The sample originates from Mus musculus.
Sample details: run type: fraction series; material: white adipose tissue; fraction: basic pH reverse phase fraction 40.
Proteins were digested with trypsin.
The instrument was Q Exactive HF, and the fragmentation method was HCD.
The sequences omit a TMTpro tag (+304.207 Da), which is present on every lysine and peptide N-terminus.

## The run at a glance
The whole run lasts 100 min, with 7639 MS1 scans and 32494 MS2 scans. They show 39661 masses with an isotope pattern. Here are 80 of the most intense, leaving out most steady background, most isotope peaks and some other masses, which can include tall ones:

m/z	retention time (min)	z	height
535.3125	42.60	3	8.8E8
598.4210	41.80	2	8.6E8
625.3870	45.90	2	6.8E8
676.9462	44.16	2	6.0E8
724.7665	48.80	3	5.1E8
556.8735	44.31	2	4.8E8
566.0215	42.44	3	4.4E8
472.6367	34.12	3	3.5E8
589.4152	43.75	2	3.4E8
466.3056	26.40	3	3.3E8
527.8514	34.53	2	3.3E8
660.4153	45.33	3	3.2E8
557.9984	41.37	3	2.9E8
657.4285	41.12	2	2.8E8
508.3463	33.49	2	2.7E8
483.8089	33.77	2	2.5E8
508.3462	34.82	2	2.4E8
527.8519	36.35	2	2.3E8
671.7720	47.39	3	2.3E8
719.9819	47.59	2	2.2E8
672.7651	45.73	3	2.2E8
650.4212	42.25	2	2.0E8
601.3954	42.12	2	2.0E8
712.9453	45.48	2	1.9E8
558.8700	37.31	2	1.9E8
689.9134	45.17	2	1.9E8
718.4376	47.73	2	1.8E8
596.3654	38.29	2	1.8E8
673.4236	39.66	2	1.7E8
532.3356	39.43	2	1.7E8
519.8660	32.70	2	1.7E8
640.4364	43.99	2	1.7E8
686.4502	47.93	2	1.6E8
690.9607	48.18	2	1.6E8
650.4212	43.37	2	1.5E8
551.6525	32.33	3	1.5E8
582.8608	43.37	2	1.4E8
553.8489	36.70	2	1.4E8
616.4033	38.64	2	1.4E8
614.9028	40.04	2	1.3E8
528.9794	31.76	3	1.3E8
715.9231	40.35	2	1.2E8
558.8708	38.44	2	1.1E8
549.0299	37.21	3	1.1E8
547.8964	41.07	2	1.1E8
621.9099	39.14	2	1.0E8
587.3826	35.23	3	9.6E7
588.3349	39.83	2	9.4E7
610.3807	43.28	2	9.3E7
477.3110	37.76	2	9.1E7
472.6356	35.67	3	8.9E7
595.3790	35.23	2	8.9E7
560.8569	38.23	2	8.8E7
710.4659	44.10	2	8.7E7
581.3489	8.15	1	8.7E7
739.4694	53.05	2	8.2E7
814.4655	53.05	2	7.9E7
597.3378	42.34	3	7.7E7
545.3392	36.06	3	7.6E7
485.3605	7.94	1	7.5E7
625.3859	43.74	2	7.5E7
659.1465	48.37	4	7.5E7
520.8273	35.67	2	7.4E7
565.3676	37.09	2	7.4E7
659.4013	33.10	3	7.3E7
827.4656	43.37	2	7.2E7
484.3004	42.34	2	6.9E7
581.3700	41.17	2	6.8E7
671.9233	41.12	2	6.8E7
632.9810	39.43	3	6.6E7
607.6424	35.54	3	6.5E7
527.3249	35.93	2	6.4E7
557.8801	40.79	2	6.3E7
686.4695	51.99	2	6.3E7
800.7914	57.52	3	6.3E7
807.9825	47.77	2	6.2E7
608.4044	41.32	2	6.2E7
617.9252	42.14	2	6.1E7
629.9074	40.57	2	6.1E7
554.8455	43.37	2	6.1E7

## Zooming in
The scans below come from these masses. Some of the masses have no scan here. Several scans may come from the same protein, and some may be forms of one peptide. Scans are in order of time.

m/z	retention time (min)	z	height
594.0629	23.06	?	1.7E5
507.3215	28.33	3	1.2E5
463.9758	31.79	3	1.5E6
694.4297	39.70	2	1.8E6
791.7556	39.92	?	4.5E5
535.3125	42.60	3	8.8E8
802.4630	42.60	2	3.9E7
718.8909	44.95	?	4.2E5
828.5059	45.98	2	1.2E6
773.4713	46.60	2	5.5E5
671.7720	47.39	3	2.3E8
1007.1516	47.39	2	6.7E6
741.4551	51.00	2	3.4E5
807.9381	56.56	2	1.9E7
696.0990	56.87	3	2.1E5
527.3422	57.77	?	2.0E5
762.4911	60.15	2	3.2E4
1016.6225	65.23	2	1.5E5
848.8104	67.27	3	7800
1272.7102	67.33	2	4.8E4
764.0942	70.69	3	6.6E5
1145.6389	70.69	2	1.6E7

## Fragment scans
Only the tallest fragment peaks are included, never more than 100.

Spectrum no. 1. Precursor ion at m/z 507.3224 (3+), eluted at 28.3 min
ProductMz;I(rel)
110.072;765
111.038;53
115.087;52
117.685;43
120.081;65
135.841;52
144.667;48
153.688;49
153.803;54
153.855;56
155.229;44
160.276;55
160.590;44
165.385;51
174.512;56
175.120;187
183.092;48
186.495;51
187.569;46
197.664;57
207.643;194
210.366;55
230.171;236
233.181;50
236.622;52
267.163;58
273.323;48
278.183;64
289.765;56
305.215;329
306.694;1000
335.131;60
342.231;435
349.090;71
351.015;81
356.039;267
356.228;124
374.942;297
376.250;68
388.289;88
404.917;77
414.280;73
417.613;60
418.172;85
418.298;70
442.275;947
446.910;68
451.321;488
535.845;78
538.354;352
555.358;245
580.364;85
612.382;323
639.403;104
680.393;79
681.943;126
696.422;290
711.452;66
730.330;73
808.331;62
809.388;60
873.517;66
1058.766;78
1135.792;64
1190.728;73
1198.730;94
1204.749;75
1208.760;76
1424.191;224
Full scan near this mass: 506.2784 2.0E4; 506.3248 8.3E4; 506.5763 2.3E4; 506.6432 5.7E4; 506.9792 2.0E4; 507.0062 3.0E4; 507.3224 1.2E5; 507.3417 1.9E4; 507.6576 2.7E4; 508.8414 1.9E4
Rank 1: HIGVLGTSK, probability 99%
Peak annotations: 110.072 (immonium H), 278.183 (b(2)++), 305.215 (cleaved tag), 306.694 (b(3)++), 356.228 (b(4)++), 414.280 (a(1)), 442.275 (b(1)), 451.321 (y(1)), 538.354 (y(2)), 555.358 (b(2)), 612.382 (b(3)), 639.403 (y(3)), 696.422 (y(4)), 711.452 (b(4))

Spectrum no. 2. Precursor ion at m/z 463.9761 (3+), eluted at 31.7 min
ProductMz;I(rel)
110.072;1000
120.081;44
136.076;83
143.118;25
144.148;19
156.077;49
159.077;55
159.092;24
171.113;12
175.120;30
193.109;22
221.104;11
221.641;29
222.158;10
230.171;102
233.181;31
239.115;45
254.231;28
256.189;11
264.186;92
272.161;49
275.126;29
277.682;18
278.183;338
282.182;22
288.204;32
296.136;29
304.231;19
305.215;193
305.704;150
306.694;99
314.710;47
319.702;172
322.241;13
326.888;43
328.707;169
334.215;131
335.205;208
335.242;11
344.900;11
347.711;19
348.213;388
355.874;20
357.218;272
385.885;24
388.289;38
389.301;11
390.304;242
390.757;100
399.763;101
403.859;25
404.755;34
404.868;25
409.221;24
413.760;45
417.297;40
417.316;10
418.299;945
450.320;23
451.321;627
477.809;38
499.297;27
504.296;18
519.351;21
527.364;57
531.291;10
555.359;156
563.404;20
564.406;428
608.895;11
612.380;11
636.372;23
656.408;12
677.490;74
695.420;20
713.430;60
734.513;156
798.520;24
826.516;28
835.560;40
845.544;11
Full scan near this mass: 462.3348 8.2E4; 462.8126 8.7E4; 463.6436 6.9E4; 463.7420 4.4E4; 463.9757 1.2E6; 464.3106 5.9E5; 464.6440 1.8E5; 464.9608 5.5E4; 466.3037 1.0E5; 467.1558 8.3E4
Rank 1: IHTGLLK, probability 99%
Peak annotations: 110.072 (immonium H), 143.118 (internal-GL-CO), 159.077 (internal-TG), 171.113 (internal-GL), 221.104 (internal-HT-H2O), 239.115 (internal-HT), 272.161 (internal-TGL), 278.183 (b(2)++), 296.136 (internal-HTG), 305.215 (cleaved tag), 319.702 (b(3)-H2O++), 328.707 (b(3)++), 348.213 (b(4)-H2O++), 357.218 (b(4)++), 390.304 (a(1)), 404.755 (b(5)-H2O++), 409.221 (internal-HTGL), 413.760 (b(5)++), 418.299 (b(1)), 451.321 (y(1)), 477.809 (y(6)-H2O++), 527.364 (a(2)), 555.359 (b(2)), 564.406 (y(2)), 656.408 (b(3)), 677.490 (y(3)), 695.420 (b(4)-H2O), 713.430 (b(4)), 734.513 (y(4)), 798.520 (a(5)), 826.516 (b(5)), 835.560 (y(5))

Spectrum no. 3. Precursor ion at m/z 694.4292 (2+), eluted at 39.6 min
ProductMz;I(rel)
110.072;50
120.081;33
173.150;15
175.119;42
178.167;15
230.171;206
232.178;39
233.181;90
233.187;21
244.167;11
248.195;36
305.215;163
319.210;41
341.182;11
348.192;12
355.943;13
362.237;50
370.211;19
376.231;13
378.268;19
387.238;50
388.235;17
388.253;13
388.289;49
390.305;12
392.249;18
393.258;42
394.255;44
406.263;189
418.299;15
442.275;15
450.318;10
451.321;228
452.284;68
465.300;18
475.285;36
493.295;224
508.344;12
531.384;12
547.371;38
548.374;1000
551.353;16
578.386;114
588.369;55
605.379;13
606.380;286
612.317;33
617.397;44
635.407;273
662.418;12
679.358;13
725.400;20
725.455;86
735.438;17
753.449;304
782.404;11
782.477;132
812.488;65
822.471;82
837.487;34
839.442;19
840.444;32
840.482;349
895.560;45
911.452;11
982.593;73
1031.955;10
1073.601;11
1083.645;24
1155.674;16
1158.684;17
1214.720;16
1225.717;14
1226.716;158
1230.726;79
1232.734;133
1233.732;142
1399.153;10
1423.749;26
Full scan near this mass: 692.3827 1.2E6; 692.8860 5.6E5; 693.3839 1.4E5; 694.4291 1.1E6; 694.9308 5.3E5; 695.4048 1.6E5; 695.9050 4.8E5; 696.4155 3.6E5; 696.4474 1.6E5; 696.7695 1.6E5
Rank 1: TSLFSPK, probability 99%
Peak annotations: 120.081 (immonium F), 305.215 (cleaved tag), 348.192 (internal-SLF), 378.268 (a(1)), 406.263 (b(1)), 451.321 (y(1)), 465.300 (a(2)), 475.285 (b(2)-H2O), 493.295 (b(2)), 548.374 (y(2)), 578.386 (a(3)), 588.369 (b(3)-H2O), 606.380 (b(3)), 617.397 (y(3)-H2O), 635.407 (y(3)), 725.455 (a(4)), 735.438 (b(4)-H2O), 753.449 (b(4)), 782.477 (y(4)), 812.488 (a(5)), 822.471 (b(5)-H2O), 840.482 (b(5)), 895.560 (y(5)), 982.593 (y(6))

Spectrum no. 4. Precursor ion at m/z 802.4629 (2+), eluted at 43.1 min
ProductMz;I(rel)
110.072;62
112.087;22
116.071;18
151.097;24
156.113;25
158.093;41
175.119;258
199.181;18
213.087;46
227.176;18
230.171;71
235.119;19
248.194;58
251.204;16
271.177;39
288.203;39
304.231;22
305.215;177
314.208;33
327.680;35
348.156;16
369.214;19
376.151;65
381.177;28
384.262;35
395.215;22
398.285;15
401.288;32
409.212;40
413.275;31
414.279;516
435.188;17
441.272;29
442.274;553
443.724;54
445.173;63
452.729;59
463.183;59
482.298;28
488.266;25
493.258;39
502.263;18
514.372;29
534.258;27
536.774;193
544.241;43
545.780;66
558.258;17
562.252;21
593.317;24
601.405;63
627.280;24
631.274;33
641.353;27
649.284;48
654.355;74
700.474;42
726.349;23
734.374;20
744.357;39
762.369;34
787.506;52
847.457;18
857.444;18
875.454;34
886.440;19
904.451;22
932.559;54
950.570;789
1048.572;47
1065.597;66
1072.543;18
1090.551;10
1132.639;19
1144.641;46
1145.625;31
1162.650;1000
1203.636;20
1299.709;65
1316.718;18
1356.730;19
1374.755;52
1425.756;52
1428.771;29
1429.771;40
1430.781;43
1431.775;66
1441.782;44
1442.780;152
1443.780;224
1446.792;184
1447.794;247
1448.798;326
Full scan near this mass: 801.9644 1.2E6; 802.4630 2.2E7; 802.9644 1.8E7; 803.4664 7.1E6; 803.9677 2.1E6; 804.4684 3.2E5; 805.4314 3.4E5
Rank 1: HPDYSVSLLLR, probability 99%
Peak annotations: 110.072 (immonium H), 112.087 (immonium R-NH3), 158.093 (y(1)-NH3), 175.119 (y(1)), 199.181 (internal-LL-CO), 213.087 (internal-PD), 227.176 (internal-LL), 271.177 (y(2)-NH3), 288.203 (y(2)), 305.215 (cleaved tag), 314.208 (internal-SLL), 376.151 (internal-PDY), 384.262 (y(3)-NH3), 401.288 (y(3)), 413.275 (internal-VSLL), 414.279 (a(1)), 442.274 (b(1)), 443.724 (b(5)-H2O++), 452.729 (b(5)++), 463.183 (internal-PDYS), 493.258 (b(6)-H2O++), 502.263 (b(6)++), 514.372 (y(4)), 536.774 (b(7)-H2O++), 545.780 (b(7)++), 562.252 (internal-PDYSV), 593.317 (b(8)-H2O++), 601.405 (y(5)), 649.284 (internal-PDYSVS), 654.355 (b(3)), 700.474 (y(6)), 787.506 (y(7)), 886.440 (b(5)-H2O), 904.451 (b(5)), 932.559 (y(8)-H2O), 950.570 (y(8)), 1048.572 (y(9)-NH3), 1065.597 (y(9)), 1072.543 (b(7)-H2O), 1090.551 (b(7)), 1144.641 (y(10)-H2O), 1145.625 (y(10)-NH3), 1162.650 (y(10)), 1203.636 (b(8)), 1316.718 (b(9))

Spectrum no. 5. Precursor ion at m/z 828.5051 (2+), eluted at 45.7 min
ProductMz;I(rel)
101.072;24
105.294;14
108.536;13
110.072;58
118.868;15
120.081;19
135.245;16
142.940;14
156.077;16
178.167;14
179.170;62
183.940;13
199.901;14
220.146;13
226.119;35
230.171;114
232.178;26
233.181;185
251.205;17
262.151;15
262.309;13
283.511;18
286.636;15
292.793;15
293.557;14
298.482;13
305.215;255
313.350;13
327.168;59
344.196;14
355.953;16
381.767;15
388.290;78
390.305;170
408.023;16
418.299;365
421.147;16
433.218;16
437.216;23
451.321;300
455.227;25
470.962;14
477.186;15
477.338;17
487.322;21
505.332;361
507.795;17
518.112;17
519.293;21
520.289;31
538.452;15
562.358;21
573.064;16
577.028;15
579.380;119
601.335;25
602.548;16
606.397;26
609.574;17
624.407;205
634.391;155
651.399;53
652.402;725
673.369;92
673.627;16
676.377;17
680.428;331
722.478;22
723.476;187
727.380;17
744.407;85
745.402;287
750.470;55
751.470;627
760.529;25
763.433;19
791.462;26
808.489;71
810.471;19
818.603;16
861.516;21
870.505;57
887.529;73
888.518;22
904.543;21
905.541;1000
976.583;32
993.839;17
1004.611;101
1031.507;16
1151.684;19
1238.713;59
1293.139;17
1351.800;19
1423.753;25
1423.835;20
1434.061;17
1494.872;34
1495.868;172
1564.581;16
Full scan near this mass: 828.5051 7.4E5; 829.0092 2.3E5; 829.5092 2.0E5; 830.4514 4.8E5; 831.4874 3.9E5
Rank 1: LSFVPQTQK, probability 99%
Peak annotations: 101.072 (immonium Q), 120.081 (immonium F), 226.119 (internal-PQ), 305.215 (cleaved tag), 327.168 (internal-PQT), 344.196 (internal-FVP), 390.305 (a(1)), 418.299 (b(1)), 451.321 (y(1)), 455.227 (internal-PQTQ), 477.338 (a(2)), 487.322 (b(2)-H2O), 505.332 (b(2)), 562.358 (y(2)-NH3), 579.380 (y(2)), 624.407 (a(3)), 634.391 (b(3)-H2O), 652.402 (b(3)), 680.428 (y(3)), 723.476 (a(4)), 751.470 (b(4)), 791.462 (y(4)-NH3), 808.489 (y(4)), 887.529 (y(5)-H2O), 888.518 (y(5)-NH3), 905.541 (y(5)), 976.583 (b(6)), 1004.611 (y(6)), 1151.684 (y(7)), 1238.713 (y(8))

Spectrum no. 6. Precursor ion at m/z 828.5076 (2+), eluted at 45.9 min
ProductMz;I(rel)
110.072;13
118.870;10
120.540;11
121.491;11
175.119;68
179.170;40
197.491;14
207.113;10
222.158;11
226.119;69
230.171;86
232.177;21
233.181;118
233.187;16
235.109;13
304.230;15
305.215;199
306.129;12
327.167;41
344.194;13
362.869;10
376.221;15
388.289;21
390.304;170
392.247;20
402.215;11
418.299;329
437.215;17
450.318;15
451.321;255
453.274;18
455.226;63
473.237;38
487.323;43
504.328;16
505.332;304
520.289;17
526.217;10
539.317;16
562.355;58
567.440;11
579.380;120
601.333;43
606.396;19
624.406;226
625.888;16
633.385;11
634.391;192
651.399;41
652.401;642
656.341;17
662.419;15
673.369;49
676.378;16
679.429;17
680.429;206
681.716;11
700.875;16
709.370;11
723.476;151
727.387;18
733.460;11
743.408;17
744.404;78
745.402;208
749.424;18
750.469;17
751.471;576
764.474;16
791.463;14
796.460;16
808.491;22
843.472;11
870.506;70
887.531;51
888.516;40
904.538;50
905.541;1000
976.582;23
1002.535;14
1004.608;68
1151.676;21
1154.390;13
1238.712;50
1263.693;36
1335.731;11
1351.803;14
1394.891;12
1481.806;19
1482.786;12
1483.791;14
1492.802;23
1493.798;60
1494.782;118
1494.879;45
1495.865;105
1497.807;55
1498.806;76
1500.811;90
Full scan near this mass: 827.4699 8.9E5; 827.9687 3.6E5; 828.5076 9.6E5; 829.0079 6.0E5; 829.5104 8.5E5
The same precursor as scan 5 and at about the same time. Shared peaks include scan 5's y(1), y(2), y(3), y(4), y(5), y(6), y(7) and y(8).
Rank 1: LSFVPQTQK, probability 99%
Peak annotations: 207.113 (internal-SF-CO), 226.119 (internal-PQ), 235.109 (internal-SF), 305.215 (cleaved tag), 327.167 (internal-PQT), 390.304 (a(1)), 418.299 (b(1)), 451.321 (y(1)), 453.274 (y(5)++), 455.226 (internal-PQTQ), 487.323 (b(2)-H2O), 505.332 (b(2)), 562.355 (y(2)-NH3), 579.380 (y(2)), 624.406 (a(3)), 634.391 (b(3)-H2O), 652.401 (b(3)), 662.419 (y(3)-H2O), 680.429 (y(3)), 723.476 (a(4)), 733.460 (b(4)-H2O), 751.471 (b(4)), 791.463 (y(4)-NH3), 808.491 (y(4)), 887.531 (y(5)-H2O), 888.516 (y(5)-NH3), 905.541 (y(5)), 976.582 (b(6)), 1004.608 (y(6)), 1151.676 (y(7)), 1238.712 (y(8))

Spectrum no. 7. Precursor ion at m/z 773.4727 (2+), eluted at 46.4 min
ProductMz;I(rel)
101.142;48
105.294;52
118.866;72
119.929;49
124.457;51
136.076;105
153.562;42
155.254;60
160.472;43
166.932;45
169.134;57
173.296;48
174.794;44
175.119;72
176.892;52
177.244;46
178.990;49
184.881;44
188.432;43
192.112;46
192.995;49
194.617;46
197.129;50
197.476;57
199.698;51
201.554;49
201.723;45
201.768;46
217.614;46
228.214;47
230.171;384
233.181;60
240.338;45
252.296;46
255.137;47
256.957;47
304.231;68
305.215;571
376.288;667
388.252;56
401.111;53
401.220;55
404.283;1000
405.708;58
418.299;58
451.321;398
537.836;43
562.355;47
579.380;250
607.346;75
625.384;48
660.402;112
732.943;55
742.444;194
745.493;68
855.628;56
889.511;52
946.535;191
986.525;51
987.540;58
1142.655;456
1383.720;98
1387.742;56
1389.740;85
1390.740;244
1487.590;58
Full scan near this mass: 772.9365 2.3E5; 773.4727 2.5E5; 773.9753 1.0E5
Rank 1: VPVGFYQK, probability 99%
Peak annotations: 136.076 (immonium Y), 169.134 (internal-PV-CO), 197.129 (internal-PV), 305.215 (cleaved tag), 376.288 (a(1)), 401.220 (internal-PVGF), 404.283 (b(1)), 451.321 (y(1)), 562.355 (y(2)-NH3), 579.380 (y(2)), 742.444 (y(3)), 889.511 (y(4)), 946.535 (y(5)), 1142.655 (y(7))

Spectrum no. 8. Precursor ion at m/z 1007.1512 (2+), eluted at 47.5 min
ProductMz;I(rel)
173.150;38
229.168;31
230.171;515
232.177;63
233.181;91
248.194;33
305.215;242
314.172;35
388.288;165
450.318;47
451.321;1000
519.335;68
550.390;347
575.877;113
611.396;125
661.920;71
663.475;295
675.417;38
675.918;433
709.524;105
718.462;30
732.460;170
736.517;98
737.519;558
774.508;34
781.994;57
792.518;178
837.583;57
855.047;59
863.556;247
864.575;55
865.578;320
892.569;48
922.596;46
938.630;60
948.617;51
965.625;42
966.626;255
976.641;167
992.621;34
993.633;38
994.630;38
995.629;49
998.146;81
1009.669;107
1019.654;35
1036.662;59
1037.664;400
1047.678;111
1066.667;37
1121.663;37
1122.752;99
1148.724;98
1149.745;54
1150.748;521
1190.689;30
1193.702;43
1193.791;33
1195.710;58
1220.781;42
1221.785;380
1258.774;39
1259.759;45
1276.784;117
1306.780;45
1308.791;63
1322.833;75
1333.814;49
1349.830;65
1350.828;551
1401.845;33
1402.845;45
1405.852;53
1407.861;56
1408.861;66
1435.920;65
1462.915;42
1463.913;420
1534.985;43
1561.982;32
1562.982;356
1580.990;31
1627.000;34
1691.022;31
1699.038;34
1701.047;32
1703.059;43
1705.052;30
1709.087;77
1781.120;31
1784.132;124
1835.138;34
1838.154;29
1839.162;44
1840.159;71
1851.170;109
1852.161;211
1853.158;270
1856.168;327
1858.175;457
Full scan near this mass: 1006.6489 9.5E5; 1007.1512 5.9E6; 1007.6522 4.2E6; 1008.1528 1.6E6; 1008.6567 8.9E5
Rank 1: KQTALAELVK, probability 99%
Peak annotations: 305.215 (cleaved tag), 314.172 (internal-LAE), 451.321 (y(1)), 550.390 (y(2)), 575.877 (b(5)++), 611.396 (b(6)++), 663.475 (y(3)), 675.918 (b(7)++), 709.524 (a(1)), 732.460 (b(8)++), 737.519 (b(1)), 774.508 (y(4)-H2O), 781.994 (b(9)++), 792.518 (y(4)), 837.583 (a(2)), 863.556 (y(5)), 865.578 (b(2)), 938.630 (a(3)), 948.617 (b(3)-H2O), 966.626 (b(3)), 976.641 (y(6)), 998.146 (precursor-H2O++), 1009.669 (a(4)), 1019.654 (b(4)-H2O), 1037.664 (b(4)), 1047.678 (y(7)), 1122.752 (a(5)), 1148.724 (y(8)), 1150.748 (b(5)), 1193.791 (a(6)), 1221.785 (b(6)), 1258.774 (y(9)-H2O), 1259.759 (y(9)-NH3), 1276.784 (y(9)), 1322.833 (a(7)), 1333.814 (b(7)-NH3), 1350.828 (b(7)), 1435.920 (a(8)), 1463.913 (b(8)), 1534.985 (a(9)), 1562.982 (b(9))

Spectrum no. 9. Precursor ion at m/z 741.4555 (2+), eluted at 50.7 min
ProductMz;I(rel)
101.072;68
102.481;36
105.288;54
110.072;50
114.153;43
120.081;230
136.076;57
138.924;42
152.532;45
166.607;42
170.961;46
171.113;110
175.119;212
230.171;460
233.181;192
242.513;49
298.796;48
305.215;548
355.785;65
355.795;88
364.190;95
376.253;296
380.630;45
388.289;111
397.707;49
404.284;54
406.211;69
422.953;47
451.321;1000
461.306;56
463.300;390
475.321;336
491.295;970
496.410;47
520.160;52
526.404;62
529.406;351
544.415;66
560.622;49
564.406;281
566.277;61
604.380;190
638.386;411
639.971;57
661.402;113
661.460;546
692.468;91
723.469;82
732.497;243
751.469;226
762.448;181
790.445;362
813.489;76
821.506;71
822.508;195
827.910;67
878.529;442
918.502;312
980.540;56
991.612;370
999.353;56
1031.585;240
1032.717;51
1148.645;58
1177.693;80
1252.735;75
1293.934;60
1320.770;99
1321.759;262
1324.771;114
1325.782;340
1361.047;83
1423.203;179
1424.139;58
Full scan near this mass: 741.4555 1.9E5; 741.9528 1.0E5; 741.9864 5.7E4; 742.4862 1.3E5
Rank 1: WLGEQLK, probability 99%
Peak annotations: 101.072 (immonium Q), 305.215 (cleaved tag), 451.321 (y(1)), 463.300 (a(1)), 491.295 (b(1)), 564.406 (y(2)), 604.380 (b(2)), 661.402 (b(3)), 692.468 (y(3)), 762.448 (a(4)), 790.445 (b(4)), 821.506 (y(4)), 878.529 (y(5)), 918.502 (b(5)), 991.612 (y(6)), 1031.585 (b(6))

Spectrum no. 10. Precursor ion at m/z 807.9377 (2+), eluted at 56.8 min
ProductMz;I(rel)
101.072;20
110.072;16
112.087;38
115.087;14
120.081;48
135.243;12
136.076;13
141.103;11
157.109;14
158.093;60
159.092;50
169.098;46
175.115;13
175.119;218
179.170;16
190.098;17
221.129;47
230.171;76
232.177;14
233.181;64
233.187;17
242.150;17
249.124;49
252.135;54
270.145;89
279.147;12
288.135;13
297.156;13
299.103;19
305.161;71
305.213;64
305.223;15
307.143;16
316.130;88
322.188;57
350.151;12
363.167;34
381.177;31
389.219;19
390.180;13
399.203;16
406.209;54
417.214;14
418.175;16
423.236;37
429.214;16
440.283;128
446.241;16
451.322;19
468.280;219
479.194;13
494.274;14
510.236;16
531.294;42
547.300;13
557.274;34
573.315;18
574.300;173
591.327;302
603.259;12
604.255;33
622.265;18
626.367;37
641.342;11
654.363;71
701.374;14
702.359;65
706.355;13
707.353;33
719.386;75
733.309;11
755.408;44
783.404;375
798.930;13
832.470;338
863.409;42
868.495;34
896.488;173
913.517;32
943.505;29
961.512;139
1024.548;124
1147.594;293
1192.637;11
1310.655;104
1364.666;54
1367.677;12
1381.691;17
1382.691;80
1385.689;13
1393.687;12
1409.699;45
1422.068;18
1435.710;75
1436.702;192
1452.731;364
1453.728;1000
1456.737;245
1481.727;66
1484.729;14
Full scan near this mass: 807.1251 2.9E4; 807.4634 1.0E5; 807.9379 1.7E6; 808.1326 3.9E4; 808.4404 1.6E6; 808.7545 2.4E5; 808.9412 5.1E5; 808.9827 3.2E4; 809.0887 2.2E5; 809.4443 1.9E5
Rank 1: YWEIQPATFR, probability 99%
Peak annotations: 101.072 (immonium Q), 112.087 (immonium R-NH3), 120.081 (immonium F), 136.076 (immonium Y), 141.103 (internal-PA-CO), 157.109 (y(1)-H2O), 158.093 (y(1)-NH3), 159.092 (immonium W), 169.098 (internal-PA), 175.119 (y(1)), 221.129 (internal-TF-CO), 242.150 (internal-IQ), 249.124 (internal-TF), 252.135 (internal-PAT-H2O), 270.145 (internal-PAT), 288.135 (internal-WE-CO), 297.156 (internal-QPA), 305.161 (y(2)-NH3), 305.213 (cleaved tag), 316.130 (internal-WE), 322.188 (y(2)), 406.209 (y(3)-NH3), 417.214 (internal-PATF), 423.236 (y(3)), 429.214 (internal-WEI), 440.283 (a(1)), 468.280 (b(1)), 494.274 (y(4)), 557.274 (internal-WEIQ), 573.315 (y(5)-H2O), 574.300 (y(9)++), 591.327 (y(5)), 626.367 (a(2)), 654.363 (b(2)), 701.374 (y(6)-H2O), 702.359 (y(6)-NH3), 719.386 (y(6)), 755.408 (a(3)), 783.404 (b(3)), 798.930 (precursor-H2O++), 832.470 (y(7)), 868.495 (a(4)), 896.488 (b(4)), 943.505 (y(8)-H2O), 961.512 (y(8)), 1024.548 (b(5)), 1147.594 (y(9)), 1192.637 (b(7))

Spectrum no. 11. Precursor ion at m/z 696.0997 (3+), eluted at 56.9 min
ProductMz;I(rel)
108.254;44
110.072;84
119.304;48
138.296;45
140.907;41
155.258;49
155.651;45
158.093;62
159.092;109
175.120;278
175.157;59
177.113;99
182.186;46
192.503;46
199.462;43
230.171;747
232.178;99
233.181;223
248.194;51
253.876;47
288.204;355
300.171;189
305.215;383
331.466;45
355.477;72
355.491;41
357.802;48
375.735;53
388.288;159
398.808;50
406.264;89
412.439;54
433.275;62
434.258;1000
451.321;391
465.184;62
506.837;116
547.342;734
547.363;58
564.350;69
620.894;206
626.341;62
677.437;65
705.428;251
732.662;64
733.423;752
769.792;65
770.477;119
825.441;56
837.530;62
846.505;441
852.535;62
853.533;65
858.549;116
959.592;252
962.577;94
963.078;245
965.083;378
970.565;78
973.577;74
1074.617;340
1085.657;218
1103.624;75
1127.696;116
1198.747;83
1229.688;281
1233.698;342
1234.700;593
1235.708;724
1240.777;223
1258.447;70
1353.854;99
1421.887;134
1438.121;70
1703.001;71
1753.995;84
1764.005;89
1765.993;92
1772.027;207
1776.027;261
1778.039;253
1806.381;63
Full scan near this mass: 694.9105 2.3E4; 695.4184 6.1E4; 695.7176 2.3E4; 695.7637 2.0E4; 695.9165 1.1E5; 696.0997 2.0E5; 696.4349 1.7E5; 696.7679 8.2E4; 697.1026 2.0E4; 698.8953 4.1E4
Rank 1: ELWIIDEKK, probability 99%
Peak annotations: 159.092 (immonium W), 305.215 (cleaved tag), 406.264 (a(1)), 434.258 (b(1)), 451.321 (y(1)), 506.837 (y(3)++), 547.342 (b(2)), 564.350 (y(4)++), 620.894 (y(5)++), 677.437 (y(6)++), 705.428 (a(3)), 733.423 (b(3)), 770.477 (y(7)++), 846.505 (b(4)), 959.592 (b(5)), 1074.617 (b(6)), 1127.696 (y(4)), 1240.777 (y(5)), 1353.854 (y(6))

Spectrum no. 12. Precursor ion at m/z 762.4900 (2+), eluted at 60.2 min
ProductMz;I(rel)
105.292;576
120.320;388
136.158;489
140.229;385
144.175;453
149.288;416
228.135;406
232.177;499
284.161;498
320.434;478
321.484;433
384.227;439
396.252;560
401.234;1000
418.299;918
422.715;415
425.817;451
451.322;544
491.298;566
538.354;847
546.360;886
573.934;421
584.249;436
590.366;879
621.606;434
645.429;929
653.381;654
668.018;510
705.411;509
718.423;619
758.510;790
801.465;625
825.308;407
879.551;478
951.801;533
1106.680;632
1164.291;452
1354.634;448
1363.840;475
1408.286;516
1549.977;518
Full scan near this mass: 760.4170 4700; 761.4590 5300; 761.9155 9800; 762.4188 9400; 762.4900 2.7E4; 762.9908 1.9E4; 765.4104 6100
Rank 1: LQVLIDSK, probability 99%
Peak annotations: 418.299 (b(1)), 451.322 (y(1)), 538.354 (y(2)), 546.360 (b(2)), 645.429 (b(3)), 653.381 (y(3)), 758.510 (b(4)), 879.551 (y(5)), 1106.680 (y(7))

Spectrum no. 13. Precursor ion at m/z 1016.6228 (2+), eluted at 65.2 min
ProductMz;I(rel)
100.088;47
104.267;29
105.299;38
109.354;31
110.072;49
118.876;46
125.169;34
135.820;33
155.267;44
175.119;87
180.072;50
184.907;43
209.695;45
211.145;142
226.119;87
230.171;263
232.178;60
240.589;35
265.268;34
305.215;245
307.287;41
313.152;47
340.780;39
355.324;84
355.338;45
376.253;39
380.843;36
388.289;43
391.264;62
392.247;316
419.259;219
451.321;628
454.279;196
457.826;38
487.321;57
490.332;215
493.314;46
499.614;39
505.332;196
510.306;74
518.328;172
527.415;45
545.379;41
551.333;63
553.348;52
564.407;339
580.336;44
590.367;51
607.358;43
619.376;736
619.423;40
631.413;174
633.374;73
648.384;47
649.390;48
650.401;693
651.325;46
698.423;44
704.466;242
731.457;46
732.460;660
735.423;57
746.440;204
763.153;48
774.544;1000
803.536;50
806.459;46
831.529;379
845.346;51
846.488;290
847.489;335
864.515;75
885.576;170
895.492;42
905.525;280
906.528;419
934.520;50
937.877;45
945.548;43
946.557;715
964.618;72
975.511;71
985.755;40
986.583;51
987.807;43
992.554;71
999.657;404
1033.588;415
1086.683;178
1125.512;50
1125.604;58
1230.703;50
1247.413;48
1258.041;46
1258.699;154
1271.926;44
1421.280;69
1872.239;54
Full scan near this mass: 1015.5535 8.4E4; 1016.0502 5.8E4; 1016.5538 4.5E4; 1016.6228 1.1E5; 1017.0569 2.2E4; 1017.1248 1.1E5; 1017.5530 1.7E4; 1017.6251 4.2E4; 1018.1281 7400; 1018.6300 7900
Rank 1: SLNLVDSPQPLLK, probability 99%
Peak annotations: 211.145 (internal-PL), 226.119 (internal-PQ), 305.215 (cleaved tag), 313.152 (internal-SPQ), 392.247 (b(1)), 451.321 (y(1)), 487.321 (b(2)-H2O), 505.332 (b(2)), 564.407 (y(2)), 619.376 (b(3)), 704.466 (a(4)), 732.460 (b(4)), 774.544 (y(4)), 803.536 (a(5)), 831.529 (b(5)), 885.576 (y(5)-NH3), 946.557 (b(6)), 999.657 (y(6)), 1033.588 (b(7)), 1086.683 (y(7)), 1230.703 (a(9)), 1258.699 (b(9))

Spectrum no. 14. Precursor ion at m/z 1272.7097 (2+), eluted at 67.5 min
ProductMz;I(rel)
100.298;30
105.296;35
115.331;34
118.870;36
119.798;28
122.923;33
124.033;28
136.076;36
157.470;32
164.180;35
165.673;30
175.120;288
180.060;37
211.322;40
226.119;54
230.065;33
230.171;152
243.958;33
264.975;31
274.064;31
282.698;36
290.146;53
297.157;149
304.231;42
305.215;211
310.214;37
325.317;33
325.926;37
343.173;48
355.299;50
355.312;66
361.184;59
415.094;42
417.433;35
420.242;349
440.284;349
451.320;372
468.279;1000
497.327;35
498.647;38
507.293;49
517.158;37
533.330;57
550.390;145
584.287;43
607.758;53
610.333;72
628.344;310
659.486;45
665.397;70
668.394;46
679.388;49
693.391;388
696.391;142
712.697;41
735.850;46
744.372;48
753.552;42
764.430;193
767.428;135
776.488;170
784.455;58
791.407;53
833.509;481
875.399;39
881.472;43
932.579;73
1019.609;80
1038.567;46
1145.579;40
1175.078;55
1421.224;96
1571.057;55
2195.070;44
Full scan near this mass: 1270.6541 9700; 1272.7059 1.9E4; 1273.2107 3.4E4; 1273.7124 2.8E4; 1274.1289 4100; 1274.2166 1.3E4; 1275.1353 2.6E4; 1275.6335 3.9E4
Rank 1: YPQAPIVMGYTSVGPEVK, probability 99%
Peak annotations: 136.076 (immonium Y), 226.119 (internal-PQ), 297.157 (internal-PQA), 305.215 (cleaved tag), 310.214 (internal-PIV), 440.284 (a(1)), 451.320 (y(1)), 468.279 (b(1)), 507.293 (internal-PQAPI), 550.390 (y(2)), 665.397 (a(3)), 693.391 (b(3)), 764.430 (b(4)), 776.488 (y(4)), 833.509 (y(5)), 932.579 (y(6)), 1019.609 (y(7))

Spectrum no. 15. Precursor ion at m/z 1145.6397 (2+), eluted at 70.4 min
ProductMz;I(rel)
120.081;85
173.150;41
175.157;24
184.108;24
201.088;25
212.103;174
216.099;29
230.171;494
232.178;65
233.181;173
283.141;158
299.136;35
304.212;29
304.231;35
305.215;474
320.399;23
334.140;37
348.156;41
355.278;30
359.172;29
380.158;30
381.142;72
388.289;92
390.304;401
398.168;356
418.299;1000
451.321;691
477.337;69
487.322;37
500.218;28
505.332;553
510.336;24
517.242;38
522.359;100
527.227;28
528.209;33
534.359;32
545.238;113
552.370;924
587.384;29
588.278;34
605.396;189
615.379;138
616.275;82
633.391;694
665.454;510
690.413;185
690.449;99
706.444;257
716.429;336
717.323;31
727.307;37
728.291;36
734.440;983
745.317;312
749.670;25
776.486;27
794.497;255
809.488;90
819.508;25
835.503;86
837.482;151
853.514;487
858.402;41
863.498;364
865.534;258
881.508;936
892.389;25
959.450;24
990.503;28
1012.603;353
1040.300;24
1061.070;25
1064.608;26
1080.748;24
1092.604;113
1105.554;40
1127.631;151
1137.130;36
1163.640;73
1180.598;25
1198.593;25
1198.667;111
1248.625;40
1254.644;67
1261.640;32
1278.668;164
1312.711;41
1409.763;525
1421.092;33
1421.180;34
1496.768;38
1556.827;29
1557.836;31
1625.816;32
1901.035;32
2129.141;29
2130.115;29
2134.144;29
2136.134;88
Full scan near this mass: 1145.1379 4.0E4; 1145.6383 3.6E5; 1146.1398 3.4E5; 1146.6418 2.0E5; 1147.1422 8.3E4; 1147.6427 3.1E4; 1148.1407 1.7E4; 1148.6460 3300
Rank 1: LSQTFPNADFAEITK, probability 99%
Peak annotations: 120.081 (immonium F), 184.108 (internal-PN-CO), 201.088 (internal-AE), 212.103 (internal-PN), 216.099 (internal-SQ), 283.141 (internal-PNA), 305.215 (cleaved tag), 334.140 (internal-ADF), 348.156 (internal-FAE), 359.172 (internal-FPN), 390.304 (a(1)), 398.168 (internal-PNAD), 418.299 (b(1)), 451.321 (y(1)), 477.337 (a(2)), 487.322 (b(2)-H2O), 505.332 (b(2)), 534.359 (y(2)-H2O), 545.238 (internal-PNADF), 552.370 (y(2)), 605.396 (a(3)), 615.379 (b(3)-H2O), 616.275 (internal-PNADFA), 633.391 (b(3)), 665.454 (y(3)), 706.444 (a(4)), 716.429 (b(4)-H2O), 734.440 (b(4)), 776.486 (y(4)-H2O), 794.497 (y(4)), 853.514 (a(5)), 863.498 (b(5)-H2O), 865.534 (y(5)), 881.508 (b(5)), 1012.603 (y(6)), 1064.608 (a(7)), 1092.604 (b(7)), 1127.631 (y(7)), 1137.130 (precursor-NH3++), 1163.640 (b(8)), 1198.667 (y(8)), 1261.640 (b(9)-NH3), 1278.668 (b(9)), 1312.711 (y(9)), 1409.763 (y(10)), 1496.768 (b(11)), 1556.827 (y(11)), 1557.836 (y(11) isotope), 1625.816 (b(12))

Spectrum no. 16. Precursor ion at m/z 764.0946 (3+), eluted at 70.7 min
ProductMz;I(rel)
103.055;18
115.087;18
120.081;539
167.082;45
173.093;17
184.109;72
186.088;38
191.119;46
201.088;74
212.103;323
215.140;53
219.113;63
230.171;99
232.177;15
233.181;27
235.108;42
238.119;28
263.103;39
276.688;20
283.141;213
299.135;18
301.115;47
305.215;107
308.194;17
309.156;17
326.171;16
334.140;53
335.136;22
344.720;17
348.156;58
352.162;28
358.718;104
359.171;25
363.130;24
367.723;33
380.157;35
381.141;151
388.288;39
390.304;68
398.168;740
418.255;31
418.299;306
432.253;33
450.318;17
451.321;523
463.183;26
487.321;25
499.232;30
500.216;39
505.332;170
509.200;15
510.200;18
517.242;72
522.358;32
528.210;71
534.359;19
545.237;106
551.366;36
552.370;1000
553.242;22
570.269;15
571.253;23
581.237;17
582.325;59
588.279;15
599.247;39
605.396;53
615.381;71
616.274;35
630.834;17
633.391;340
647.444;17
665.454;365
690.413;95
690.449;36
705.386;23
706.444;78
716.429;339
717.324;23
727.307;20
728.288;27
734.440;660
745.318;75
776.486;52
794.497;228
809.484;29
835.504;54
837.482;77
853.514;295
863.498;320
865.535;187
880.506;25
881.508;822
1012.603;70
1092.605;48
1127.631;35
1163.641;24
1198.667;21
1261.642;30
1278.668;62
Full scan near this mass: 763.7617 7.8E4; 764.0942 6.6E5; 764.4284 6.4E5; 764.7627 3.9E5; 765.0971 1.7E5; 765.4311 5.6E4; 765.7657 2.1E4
The same neutral mass as scan 15, in a different charge state and at about the same time. Shared peaks include that scan's y(1), y(2), y(3), y(4), y(5), y(6), y(7) and y(8).
Rank 1: LSQTFPNADFAEITK, probability 99%
Peak annotations: 120.081 (immonium F), 173.093 (internal-AE-CO), 184.109 (internal-PN-CO), 186.088 (internal-NA), 191.119 (internal-FA-CO), 201.088 (internal-AE), 212.103 (internal-PN), 215.140 (internal-IT), 219.113 (internal-FA), 235.108 (internal-DF-CO), 263.103 (internal-DF), 276.688 (y(2)++), 283.141 (internal-PNA), 301.115 (internal-NAD), 305.215 (cleaved tag), 334.140 (internal-ADF), 348.156 (internal-FAE), 359.171 (internal-FPN), 390.304 (a(1)), 398.168 (internal-PNAD), 418.299 (b(1)), 451.321 (y(1)), 463.183 (internal-DFAE), 487.321 (b(2)-H2O), 505.332 (b(2)), 534.359 (y(2)-H2O), 545.237 (internal-PNADF), 552.370 (y(2)), 605.396 (a(3)), 615.381 (b(3)-H2O), 616.274 (internal-PNADFA), 633.391 (b(3)), 647.444 (y(3)-H2O), 665.454 (y(3)), 705.386 (y(10)++), 706.444 (a(4)), 716.429 (b(4)-H2O), 734.440 (b(4)), 776.486 (y(4)-H2O), 794.497 (y(4)), 853.514 (a(5)), 863.498 (b(5)-H2O), 865.535 (y(5)), 881.508 (b(5)), 1012.603 (y(6)), 1092.605 (b(7)), 1127.631 (y(7)), 1163.641 (b(8)), 1198.667 (y(8)), 1261.642 (b(9)-NH3), 1278.668 (b(9))

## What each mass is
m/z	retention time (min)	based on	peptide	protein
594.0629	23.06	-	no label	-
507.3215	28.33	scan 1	HIGVLGTSK	Phka2
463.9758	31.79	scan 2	IHTGLLK	Pdxdc1
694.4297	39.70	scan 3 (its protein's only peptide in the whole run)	TSLFSPK	Ndc1 (rests on one peptide)
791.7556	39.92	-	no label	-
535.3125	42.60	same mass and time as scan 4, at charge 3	HPDYSVSLLLR	Alb
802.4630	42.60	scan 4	HPDYSVSLLLR	Alb
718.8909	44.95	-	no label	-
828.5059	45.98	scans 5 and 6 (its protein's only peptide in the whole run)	LSFVPQTQK	Synpo2 (rests on one peptide)
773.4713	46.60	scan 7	VPVGFYQK	Phka2
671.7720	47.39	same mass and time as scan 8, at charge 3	KQTALAELVK	Alb
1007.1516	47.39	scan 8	KQTALAELVK	Alb
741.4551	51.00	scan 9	WLGEQLK	Pdxdc1
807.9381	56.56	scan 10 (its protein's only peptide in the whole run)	YWEIQPATFR	Aspn (rests on one peptide)
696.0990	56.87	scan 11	ELWIIDEKK	Etfdh
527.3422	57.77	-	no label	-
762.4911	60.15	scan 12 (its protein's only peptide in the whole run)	LQVLIDSK	Utp6 (rests on one peptide)
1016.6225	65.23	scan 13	SLNLVDSPQPLLK	Phka2
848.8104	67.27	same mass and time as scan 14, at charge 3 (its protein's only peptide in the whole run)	YPQAPIVMGYTSVGPEVK	Aox1 (rests on one peptide)
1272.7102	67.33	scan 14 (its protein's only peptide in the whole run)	YPQAPIVMGYTSVGPEVK	Aox1 (rests on one peptide)
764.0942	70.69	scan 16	LSQTFPNADFAEITK	Alb
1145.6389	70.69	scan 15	LSQTFPNADFAEITK	Alb

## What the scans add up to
- Scans 1, 7 and 13: 3 peptides of Phosphorylase b kinase regulatory subunit alpha, liver isoform (Phka2, Q8BWJ3). These scans cover residues 501-509, 729-741 and 1080-1087 of its 1235 residues.
- Scans 2 and 9: 2 peptides of Pyridoxal-dependent decarboxylase domain-containing protein 1 (Pdxdc1, Q99K01). These scans cover residues 431-437 and 544-550 of its 787 residues.
- Scans 4, 8, 15 and 16: 3 peptides of Albumin (Alb, P07724). These scans cover residues 243-257, 362-372 and 549-558 of its 608 residues.